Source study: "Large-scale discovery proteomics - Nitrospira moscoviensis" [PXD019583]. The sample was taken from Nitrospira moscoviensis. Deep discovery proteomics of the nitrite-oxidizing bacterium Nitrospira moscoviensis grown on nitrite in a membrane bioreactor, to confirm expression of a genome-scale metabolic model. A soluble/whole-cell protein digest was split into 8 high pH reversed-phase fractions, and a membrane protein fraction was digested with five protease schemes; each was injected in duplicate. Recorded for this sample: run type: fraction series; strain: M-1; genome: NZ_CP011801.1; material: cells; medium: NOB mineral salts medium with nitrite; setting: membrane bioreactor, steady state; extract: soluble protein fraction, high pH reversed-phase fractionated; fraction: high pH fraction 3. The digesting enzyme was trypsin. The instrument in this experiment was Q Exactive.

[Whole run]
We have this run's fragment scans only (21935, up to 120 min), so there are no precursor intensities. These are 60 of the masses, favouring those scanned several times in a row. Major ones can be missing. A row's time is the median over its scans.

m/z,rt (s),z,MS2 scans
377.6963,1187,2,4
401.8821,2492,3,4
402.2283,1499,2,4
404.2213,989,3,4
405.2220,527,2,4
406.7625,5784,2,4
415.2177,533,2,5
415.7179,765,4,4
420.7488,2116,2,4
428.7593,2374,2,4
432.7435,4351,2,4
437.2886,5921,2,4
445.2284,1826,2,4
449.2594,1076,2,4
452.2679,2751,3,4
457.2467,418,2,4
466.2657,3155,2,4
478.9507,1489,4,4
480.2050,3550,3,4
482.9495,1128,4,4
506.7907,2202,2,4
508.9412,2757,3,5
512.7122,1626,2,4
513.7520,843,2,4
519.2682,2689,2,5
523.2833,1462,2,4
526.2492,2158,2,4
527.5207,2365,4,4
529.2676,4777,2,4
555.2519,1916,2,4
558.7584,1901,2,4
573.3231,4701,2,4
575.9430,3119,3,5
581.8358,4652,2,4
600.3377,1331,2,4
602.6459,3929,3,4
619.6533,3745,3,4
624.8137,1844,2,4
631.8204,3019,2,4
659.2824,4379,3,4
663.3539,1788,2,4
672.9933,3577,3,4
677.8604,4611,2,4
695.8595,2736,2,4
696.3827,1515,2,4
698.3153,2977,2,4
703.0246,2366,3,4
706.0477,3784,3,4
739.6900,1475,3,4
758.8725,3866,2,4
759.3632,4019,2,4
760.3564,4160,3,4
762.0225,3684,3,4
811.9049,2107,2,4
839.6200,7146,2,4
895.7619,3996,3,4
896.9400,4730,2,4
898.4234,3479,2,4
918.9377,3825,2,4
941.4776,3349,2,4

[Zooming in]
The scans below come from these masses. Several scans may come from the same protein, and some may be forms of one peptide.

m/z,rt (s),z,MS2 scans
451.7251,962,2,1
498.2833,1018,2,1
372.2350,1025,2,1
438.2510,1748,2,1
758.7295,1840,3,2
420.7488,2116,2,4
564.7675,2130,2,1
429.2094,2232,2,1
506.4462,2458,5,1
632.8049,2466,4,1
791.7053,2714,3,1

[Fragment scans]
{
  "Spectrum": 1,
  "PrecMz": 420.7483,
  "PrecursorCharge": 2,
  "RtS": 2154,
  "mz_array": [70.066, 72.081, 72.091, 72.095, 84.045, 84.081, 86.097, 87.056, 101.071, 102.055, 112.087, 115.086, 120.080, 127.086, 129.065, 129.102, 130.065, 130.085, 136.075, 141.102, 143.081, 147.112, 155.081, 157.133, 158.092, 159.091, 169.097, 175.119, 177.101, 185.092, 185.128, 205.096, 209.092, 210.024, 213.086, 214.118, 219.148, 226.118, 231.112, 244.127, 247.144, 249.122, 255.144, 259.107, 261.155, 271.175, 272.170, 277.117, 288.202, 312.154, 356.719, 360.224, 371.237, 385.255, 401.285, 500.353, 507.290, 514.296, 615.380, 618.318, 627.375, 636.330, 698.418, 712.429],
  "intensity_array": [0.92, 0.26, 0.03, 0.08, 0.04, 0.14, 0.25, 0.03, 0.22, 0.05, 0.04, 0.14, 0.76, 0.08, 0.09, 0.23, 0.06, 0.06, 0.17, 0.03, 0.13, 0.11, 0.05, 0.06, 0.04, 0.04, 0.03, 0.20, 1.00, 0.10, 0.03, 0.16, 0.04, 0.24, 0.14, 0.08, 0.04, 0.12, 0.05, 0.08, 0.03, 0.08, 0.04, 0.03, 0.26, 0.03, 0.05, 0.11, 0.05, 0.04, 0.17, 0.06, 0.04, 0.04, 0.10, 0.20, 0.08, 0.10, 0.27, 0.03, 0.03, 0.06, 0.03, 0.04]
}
Peak identities: Imm-P 70.066; Imm-V 72.081; Imm-L/I 86.097; a2 101.071; Imm-R-NH3 112.087; b2 129.065; y1-NH3 158.092; y1 175.119; b3 226.118; y2-NH3 271.175; y2 288.202; internal PDV 312.154; y6 2+ 356.719; y3 401.285; y4 500.353; y5 615.380; y6 712.429
Proposed peptides:
* GAPDVLLR | good
Likely also present: AAALELPR/2 at m/z 420.75, with b2 143.081; b3 214.118; y2 272.170; y3 385.255; y4 514.296; y5 627.375; y6 698.418

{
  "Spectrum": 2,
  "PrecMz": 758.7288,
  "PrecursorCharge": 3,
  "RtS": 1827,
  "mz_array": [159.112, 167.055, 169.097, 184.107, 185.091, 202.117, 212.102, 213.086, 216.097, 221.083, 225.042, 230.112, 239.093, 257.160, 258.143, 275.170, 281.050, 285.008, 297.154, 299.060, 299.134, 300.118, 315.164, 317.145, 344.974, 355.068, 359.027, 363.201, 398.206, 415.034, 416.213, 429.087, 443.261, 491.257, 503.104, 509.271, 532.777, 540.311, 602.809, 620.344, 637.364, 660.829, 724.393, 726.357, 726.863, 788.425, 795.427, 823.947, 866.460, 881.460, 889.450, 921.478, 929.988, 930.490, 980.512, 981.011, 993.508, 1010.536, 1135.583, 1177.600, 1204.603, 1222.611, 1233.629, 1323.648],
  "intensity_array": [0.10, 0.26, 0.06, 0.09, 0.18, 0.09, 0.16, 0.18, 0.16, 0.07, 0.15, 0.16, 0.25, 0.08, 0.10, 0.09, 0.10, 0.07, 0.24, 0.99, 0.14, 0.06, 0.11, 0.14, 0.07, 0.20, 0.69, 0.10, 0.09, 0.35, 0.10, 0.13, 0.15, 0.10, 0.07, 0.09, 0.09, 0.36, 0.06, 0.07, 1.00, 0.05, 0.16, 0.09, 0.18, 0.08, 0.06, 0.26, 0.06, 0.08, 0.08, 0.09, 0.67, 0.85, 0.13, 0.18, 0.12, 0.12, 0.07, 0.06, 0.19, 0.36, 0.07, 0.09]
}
Peak identities: a2 159.112; b2-H2O 169.097; internal AAS-H2O 212.102; internal AAS 230.112; y2-H2O 257.160; y2-NH3 258.143; y2 275.170; b3-H2O 297.154; internal SQT-H2O 299.134; b3 315.164; internal SQT 317.145; internal PPPA 363.201; b4-H2O 398.206; b4 416.213; y4 443.261; internal PPPAQ 491.257; y5 540.311; y6-NH3 620.344; y6 637.364; y7 724.393; y16 2+ 788.425; y8 795.427; y17 2+ 823.947; y9 866.460; y18 2+ 881.460; y19-NH3 2+ 921.478; y19 2+ 929.988; y19 2+ iso1 930.490; y20 2+ 980.512; y20 2+ iso1 981.011
Proposed peptides:
* VSQTPDASVRPAAQAASPPPAQK | firm

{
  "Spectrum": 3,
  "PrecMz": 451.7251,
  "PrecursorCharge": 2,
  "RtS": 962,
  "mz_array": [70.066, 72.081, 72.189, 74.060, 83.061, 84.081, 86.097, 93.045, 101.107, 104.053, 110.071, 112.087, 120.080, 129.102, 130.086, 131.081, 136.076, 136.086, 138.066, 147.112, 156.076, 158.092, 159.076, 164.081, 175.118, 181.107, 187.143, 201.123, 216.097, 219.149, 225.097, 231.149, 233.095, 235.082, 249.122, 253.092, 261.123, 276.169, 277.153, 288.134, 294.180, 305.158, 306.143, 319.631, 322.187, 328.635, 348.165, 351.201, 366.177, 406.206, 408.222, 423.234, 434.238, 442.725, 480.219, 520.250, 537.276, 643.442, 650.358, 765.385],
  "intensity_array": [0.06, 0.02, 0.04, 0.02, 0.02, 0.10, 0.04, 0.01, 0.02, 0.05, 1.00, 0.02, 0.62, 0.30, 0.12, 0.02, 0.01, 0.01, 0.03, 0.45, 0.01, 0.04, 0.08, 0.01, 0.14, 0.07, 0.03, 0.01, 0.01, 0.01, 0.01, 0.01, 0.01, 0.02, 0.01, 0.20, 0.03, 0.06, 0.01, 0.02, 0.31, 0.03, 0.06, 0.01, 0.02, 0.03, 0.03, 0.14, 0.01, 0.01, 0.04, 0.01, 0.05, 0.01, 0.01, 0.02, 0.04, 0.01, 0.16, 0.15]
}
Peak identities: Imm-T 74.060; Imm-L/I 86.097; Imm-H 110.071; Imm-R-NH3 112.087; Imm-F 120.080; y1-NH3 158.092; y1 175.118; internal NT 216.097; a2 225.097; b2-H2O 235.082; internal TF 249.122; b2 253.092; y2-NH3 305.158; y2 322.187; b3-H2O 348.165; b3 366.177; y3-NH3 406.206; y3 423.234; prec-H2O 2+ 442.725; b4 480.219; y4-NH3 520.250; y4 537.276; y5 650.358; y6 765.385
Proposed peptides:
* HDLNTFR | firm

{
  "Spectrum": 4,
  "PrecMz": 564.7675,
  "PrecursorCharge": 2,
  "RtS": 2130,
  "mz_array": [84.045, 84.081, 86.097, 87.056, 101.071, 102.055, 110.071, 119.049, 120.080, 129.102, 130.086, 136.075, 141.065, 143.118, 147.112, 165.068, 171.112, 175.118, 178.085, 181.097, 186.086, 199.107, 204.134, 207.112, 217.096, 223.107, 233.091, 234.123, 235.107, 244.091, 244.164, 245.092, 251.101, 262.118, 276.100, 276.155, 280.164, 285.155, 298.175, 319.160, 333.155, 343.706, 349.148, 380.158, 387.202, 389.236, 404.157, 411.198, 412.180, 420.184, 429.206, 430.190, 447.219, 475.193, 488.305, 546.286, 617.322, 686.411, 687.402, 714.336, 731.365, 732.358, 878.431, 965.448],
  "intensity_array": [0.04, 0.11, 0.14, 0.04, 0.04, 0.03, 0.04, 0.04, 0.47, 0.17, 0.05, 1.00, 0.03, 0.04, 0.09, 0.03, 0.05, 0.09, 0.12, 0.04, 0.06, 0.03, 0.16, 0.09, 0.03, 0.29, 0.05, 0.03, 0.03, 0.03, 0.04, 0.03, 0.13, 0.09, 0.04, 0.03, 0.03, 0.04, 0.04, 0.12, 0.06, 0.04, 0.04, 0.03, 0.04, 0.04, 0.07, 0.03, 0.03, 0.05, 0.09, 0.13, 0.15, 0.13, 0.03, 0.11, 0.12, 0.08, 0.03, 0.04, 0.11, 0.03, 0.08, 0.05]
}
Peak identities: Imm-Q-NH3 84.045; Imm-K-NH3 84.081; Imm-N 87.056; Imm-Q 101.071; Imm-F 120.080; y1-H2O 129.102; y1-NH3 130.086; Imm-Y 136.075; internal AV-CO 143.118; y1 147.112; internal AV 171.112; internal NA 186.086; y2 204.134; internal SF-CO 207.112; internal SF-H2O 217.096; a2 223.107; b2-H2O 233.091; internal FN-CO 234.123; internal SF 235.107; internal QD 244.091; b2 251.101; internal FN 262.118; internal NAV 285.155; y3 319.160; internal FNA 333.155; internal SFN 349.148; b3-H2O 380.158; internal SFNA 420.184; y4-H2O 429.206; y4-NH3 430.190; y4 447.219; y5 546.286; y6 617.322; y7-NH3 714.336; y7 731.365; y8 878.431
Proposed peptides:
* YSFNAVQDGK | firm

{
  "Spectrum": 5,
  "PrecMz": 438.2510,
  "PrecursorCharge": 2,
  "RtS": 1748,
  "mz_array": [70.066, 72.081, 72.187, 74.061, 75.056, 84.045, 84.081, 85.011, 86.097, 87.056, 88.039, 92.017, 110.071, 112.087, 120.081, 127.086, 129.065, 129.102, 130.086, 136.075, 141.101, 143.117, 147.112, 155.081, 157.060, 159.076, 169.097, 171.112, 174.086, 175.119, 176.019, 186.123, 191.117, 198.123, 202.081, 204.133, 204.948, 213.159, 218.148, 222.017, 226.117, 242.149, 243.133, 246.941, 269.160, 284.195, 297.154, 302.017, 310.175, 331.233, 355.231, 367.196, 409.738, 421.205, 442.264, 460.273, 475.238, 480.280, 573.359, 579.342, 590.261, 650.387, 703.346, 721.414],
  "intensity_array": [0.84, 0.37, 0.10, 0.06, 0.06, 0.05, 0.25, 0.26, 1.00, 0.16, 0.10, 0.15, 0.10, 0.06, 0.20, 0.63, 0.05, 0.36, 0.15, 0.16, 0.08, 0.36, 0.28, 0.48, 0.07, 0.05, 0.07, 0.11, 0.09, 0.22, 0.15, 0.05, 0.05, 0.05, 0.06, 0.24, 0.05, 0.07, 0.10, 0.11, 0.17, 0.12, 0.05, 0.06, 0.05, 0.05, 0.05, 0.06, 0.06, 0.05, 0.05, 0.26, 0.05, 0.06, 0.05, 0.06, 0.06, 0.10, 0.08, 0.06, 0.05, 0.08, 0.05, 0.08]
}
Peak identities: Imm-P 70.066; Imm-V 72.081; Imm-K-NH3 84.081; Imm-L/I 86.097; a2 127.086; y1-H2O 129.102; y1-NH3 130.086; Imm-Y 136.075; internal PA-CO 141.101; internal AV-CO 143.117; y1 147.112; b2 155.081; internal PA 169.097; internal AV 171.112; y2-H2O 186.123; a3 198.123; y2 204.133; internal VL 213.159; b3 226.117; internal AAV 242.149; a4 269.160; internal AVL 284.195; b4 297.154; internal AAVL 355.231; y3 367.196; y8 2+ 409.738; y4 480.280; y5 579.342; y6 650.387; y7 721.414
Proposed peptides:
* GPAAVLYGK | firm

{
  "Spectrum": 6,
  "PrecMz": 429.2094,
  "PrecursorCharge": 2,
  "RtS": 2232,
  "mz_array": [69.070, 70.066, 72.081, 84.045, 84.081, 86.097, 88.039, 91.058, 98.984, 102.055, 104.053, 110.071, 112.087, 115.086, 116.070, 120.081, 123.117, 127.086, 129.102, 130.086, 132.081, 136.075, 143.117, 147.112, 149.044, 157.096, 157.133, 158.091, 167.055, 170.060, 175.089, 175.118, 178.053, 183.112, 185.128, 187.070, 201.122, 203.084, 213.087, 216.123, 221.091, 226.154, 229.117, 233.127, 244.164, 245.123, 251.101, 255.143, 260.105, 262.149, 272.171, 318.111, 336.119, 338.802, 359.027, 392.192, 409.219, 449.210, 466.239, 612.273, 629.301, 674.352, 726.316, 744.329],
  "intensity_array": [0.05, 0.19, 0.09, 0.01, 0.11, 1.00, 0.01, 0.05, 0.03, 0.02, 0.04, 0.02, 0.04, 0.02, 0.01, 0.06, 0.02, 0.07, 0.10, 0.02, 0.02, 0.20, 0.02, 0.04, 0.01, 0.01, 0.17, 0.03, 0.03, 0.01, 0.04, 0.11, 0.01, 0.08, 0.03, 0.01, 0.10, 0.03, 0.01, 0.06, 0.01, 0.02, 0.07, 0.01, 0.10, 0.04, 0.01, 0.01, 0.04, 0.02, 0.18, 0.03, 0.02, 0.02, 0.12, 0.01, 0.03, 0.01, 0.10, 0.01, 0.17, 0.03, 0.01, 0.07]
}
Peak identities: Imm-L/I 86.097; Imm-D 88.039; Imm-R-NH3 112.087; Imm-F 120.081; Imm-Y 136.075; y1-NH3 158.091; y1 175.118; a2 201.122; internal YG 221.091; b2 229.117; y2-NH3 245.123; y2 262.149; internal DYG 336.119; y3-NH3 392.192; y3 409.219; y4 466.239; y5-NH3 612.273; y5 629.301; y6-H2O 726.316; y6 744.329
Proposed peptides:
* IDYGFSR | firm

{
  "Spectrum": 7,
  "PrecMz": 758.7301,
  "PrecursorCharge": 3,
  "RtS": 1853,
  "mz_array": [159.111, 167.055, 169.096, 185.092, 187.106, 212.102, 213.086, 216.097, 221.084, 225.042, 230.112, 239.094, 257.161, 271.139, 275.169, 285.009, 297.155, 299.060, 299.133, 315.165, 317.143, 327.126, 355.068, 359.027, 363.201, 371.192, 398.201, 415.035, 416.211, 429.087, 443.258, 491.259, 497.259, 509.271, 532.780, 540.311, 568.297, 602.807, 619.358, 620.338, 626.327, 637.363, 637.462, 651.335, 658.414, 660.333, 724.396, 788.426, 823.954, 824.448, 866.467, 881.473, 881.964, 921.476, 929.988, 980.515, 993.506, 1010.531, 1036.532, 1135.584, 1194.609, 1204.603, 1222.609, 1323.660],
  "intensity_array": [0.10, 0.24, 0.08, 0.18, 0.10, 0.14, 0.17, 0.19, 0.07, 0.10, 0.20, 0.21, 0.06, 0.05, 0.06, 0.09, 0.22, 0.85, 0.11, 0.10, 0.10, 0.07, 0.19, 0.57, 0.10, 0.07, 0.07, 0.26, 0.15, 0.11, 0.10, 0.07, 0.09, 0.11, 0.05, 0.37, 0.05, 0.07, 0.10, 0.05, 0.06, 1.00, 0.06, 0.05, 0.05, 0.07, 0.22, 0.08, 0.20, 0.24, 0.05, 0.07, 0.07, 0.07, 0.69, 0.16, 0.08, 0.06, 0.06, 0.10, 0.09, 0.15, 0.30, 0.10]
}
The same precursor as scan 2 and at about the same time. The peaks in common include that scan's y5, y6, y7, y9, y16 2+, y17 2+, y19 2+ and y20 2+.
Peak identities: a2 159.111; b2-H2O 169.096; b2 187.106; internal AAS-H2O 212.102; internal AAS 230.112; y2-H2O 257.161; internal AAQ 271.139; y2 275.169; b3-H2O 297.155; internal SQT-H2O 299.133; b3 315.165; internal SQT 317.143; internal PPPA 363.201; b4-H2O 398.201; b4 416.211; y4 443.258; internal PPPAQ 491.259; y5 540.311; y6-NH3 620.338; internal PDASVR 626.327; y6 637.363; y7 724.396; y16 2+ 788.426; y17 2+ 823.954; y17 2+ iso1 824.448; y9 866.467; y19-NH3 2+ 921.476; y19 2+ 929.988; y20 2+ 980.515
Proposed peptides:
* VSQTPDASVRPAAQAASPPPAQK | firm

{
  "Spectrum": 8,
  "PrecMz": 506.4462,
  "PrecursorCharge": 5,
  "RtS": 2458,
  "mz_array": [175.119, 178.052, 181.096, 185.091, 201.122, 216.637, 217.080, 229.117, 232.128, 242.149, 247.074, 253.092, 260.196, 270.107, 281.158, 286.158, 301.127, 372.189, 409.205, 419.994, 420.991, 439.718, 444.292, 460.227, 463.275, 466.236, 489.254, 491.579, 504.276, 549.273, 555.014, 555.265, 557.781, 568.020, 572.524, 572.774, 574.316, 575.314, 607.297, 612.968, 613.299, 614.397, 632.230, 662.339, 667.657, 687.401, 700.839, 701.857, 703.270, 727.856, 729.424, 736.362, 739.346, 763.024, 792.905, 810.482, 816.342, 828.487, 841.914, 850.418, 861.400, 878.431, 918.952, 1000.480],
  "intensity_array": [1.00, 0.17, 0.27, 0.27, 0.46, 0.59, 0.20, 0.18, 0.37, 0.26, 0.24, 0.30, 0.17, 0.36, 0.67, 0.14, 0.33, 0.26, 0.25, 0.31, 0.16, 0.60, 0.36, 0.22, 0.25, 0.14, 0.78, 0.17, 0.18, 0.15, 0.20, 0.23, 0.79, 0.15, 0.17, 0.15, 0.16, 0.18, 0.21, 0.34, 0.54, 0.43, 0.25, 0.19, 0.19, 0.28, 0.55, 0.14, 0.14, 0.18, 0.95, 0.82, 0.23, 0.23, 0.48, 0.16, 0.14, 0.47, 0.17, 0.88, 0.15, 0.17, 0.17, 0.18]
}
Peak identities: y1 175.119; internal VT 201.122; y3 2+ 216.637; internal SE 217.080; internal DI 229.117; b3 242.149; internal HD 253.092; y4 2+ 281.158; internal YH 301.127; y9 3+ 372.189; y7 2+ 439.718; internal TQHV 466.236; y8 2+ 489.254; y9-NH3 2+ 549.273; y9 2+ 557.781; y16 3+ 612.968; y10-NH3 2+ 613.299; y12 2+ 700.839; y13-NH3 2+ 727.856; y13 2+ 736.362; y19 3+ 739.346; y20 3+ 763.024; y14 2+ 792.905; y15 2+ 850.418; y7-NH3 861.400; y7 878.431; y16 2+ 918.952; y17 2+ 1000.480
Proposed peptides:
* AGIASEYHDIAGTQHVTTDETRR | firm
Likely also present: SPVDGIVVAR/2 at m/z 506.79, with b2 185.091; y4 444.292; y6 614.397; y7 729.424; y8 828.487

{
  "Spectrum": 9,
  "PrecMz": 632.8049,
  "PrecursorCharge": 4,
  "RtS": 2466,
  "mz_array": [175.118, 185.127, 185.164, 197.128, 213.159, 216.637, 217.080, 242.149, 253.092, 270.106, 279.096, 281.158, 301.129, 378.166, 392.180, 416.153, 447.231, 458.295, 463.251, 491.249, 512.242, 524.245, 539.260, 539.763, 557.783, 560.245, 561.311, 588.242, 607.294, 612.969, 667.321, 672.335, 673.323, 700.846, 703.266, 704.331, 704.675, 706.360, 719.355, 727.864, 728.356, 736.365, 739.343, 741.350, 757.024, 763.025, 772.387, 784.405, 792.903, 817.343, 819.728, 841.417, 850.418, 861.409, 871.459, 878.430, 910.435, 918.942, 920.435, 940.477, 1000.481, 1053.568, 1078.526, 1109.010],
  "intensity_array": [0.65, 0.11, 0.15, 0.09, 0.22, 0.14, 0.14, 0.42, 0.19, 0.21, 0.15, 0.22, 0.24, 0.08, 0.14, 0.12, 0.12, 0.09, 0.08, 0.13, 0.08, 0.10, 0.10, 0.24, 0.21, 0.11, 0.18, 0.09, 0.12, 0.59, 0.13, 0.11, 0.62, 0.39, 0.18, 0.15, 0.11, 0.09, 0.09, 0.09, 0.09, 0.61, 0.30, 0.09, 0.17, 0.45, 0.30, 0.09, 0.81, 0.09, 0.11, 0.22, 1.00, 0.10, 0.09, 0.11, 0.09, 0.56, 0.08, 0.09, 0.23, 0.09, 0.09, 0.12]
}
Same neutral mass as scan 8, at another charge and at about the same time. The peaks in common include scan 8's y13 2+, y14 2+, y15 2+, y16 2+, y16 3+, y17 2+, y19 3+ and y20 3+.
Peak identities: y1 175.118; internal IA 185.127; y3 2+ 216.637; internal SE 217.080; b3 242.149; internal HD 253.092; y4 2+ 281.158; internal YH 301.129; internal YHD 416.153; y13 3+ 491.249; y9 2+ 557.783; y4 561.311; y16 3+ 612.969; y17 3+ 667.321; y11 2+ 672.335; y12 2+ 700.846; y13 2+ 736.365; y19 3+ 739.343; y20 3+ 763.025; y14 2+ 792.903; y22 3+ 819.728; y15-H2O 2+ 841.417; y15 2+ 850.418; y7-NH3 861.409; y7 878.430; y16-NH3 2+ 910.435; y16 2+ 918.942; y17 2+ 1000.481
Proposed peptides:
* AGIASEYHDIAGTQHVTTDETRR | firm

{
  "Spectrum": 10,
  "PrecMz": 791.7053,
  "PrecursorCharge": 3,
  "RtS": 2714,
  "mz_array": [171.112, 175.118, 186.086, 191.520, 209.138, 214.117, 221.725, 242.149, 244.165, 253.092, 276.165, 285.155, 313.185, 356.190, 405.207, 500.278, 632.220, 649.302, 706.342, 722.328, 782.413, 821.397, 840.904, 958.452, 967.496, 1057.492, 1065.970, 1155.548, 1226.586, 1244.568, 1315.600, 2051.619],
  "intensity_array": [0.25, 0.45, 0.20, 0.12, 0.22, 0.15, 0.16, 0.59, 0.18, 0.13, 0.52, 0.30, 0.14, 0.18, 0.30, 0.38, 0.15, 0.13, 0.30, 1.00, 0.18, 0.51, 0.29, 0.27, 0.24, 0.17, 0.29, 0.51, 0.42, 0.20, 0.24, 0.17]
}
Peak identities: internal GI 171.112; y1 175.118; b3 242.149; internal HD 253.092; y2 276.165; b4 313.185; y3 405.207; y12-H2O 2+ 649.302; y13-NH3 2+ 706.342; y6 722.328; y7 821.397; y15 2+ 840.904; y8 958.452; b10 1057.492; y19 2+ 1065.970; y11 1244.568
Proposed peptides:
* AGIASEYHDIAGTQHVTTDETR at M+1 | firm

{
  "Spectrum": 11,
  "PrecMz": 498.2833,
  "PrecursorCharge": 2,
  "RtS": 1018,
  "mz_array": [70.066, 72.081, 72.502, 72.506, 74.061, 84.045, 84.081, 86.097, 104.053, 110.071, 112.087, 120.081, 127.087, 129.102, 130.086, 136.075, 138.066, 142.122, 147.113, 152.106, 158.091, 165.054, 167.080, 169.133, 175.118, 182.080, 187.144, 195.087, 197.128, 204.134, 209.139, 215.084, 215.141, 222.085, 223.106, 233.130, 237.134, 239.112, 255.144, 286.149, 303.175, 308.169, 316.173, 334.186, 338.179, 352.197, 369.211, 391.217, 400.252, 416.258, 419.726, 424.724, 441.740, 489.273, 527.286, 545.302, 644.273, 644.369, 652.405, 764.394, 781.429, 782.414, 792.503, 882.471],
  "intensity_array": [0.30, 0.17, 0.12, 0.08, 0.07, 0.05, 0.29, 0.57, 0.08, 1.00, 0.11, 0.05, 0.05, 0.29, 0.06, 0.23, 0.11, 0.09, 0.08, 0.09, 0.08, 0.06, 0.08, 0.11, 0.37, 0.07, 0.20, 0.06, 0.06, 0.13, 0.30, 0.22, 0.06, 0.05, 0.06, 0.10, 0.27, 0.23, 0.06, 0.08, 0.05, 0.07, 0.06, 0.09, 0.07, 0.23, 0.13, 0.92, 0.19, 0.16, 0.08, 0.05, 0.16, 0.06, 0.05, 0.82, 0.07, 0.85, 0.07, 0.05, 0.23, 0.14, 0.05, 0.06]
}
Peak identities: Imm-V 72.081; Imm-T 74.061; Imm-E-H2O 84.045; Imm-L/I 86.097; Imm-H 110.071; Imm-R-NH3 112.087; y1-NH3 158.091; y1 175.118; a2 187.144; b2-H2O 197.128; internal HV-CO 209.139; b2 215.141; internal HV 237.134; internal TH 239.112; y2-NH3 286.149; y2 303.175; b3-H2O 334.186; internal THV 338.179; b3 352.197; y6 2+ 391.217; y3 416.258; y7 2+ 441.740; prec-H2O 2+ 489.273; y4-H2O 527.286; y4 545.302; y5 644.369; y6-NH3 764.394; y6 781.429; y7 882.471
Proposed peptides:
* LTHVELQR | firm

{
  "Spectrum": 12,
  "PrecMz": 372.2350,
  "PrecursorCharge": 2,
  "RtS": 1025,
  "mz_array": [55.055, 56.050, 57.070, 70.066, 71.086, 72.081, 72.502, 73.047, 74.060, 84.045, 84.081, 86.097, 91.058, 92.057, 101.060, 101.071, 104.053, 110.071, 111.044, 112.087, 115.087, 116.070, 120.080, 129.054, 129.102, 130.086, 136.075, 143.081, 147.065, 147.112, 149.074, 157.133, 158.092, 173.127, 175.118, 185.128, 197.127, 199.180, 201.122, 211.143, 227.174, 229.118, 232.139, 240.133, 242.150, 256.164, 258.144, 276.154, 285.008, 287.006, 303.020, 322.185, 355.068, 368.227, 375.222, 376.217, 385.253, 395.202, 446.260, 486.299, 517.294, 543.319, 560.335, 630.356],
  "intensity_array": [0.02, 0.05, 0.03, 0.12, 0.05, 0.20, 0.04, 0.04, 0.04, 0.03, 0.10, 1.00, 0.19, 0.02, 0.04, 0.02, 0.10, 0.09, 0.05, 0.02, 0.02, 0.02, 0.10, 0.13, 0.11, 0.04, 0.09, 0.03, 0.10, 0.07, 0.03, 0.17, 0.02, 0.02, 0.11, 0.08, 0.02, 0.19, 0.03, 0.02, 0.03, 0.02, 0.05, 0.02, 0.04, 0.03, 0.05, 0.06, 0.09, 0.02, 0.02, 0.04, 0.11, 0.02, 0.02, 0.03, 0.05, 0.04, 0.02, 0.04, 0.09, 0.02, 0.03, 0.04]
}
Peak identities: Imm-V 72.081; Imm-E-H2O 84.045; Imm-K-NH3 84.081; Imm-L/I 86.097; y1-H2O 129.102; y1-NH3 130.086; y1 147.112; a2 199.180; b2 227.174; internal AAV 242.150; internal IAA 256.164; y2-H2O 258.144; y2 276.154; y3 375.222; y4 446.260; y5 517.294
Proposed peptides:
* LIAAVEK | firm
Likely also present: LSGTPLR/2 at m/z 372.22, with y1 175.118; b2 201.122; y3 385.253; y4 486.299; y5 543.319; y6 630.356

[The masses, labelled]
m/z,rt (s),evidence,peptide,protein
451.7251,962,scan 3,HDLNTFR,TonB-dependent receptor (A0A0K2GAR6)
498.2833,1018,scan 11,LTHVELQR,pmtA
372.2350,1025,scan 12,LIAAVEK,pmtA
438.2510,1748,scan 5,GPAAVLYGK,TonB-dependent receptor (A0A0K2GAR6)
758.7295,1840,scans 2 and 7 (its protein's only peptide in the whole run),VSQTPDASVRPAAQAASPPPAQK,dnaX (rests on one peptide)
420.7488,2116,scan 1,GAPDVLLR,yloB
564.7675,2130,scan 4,YSFNAVQDGK,"6-carboxy-5,6,7,8-tetrahydropterin synthase (A0A0K2GIL9)"
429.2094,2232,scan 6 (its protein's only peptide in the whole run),IDYGFSR,Putative Surface antigen D15 (A0A0K2G862) (rests on one peptide)
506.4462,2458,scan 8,AGIASEYHDIAGTQHVTTDETRR,malQ
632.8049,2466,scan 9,AGIASEYHDIAGTQHVTTDETRR,malQ
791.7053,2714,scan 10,AGIASEYHDIAGTQHVTTDETR at M+1,malQ

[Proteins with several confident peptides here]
- Scans 3 and 5: 2 peptides of TonB-dependent receptor (NITMOv2_1614, A0A0K2GAR6). These scans cover residues 169-177 and 236-242 of its 715 residues.
- Scans 8, 9 and 10: 2 peptides of 4-alpha-glucanotransferase (malQ, A0A0K2G9G5). These scans cover residues 17-39 of its 749 residues.
- Scans 11 and 12: 2 peptides of Phosphatidylethanolamine N-methyltransferase (pmtA, A0A0K2G7A6). These scans cover residues 86-93 and 150-156 of its 242 residues.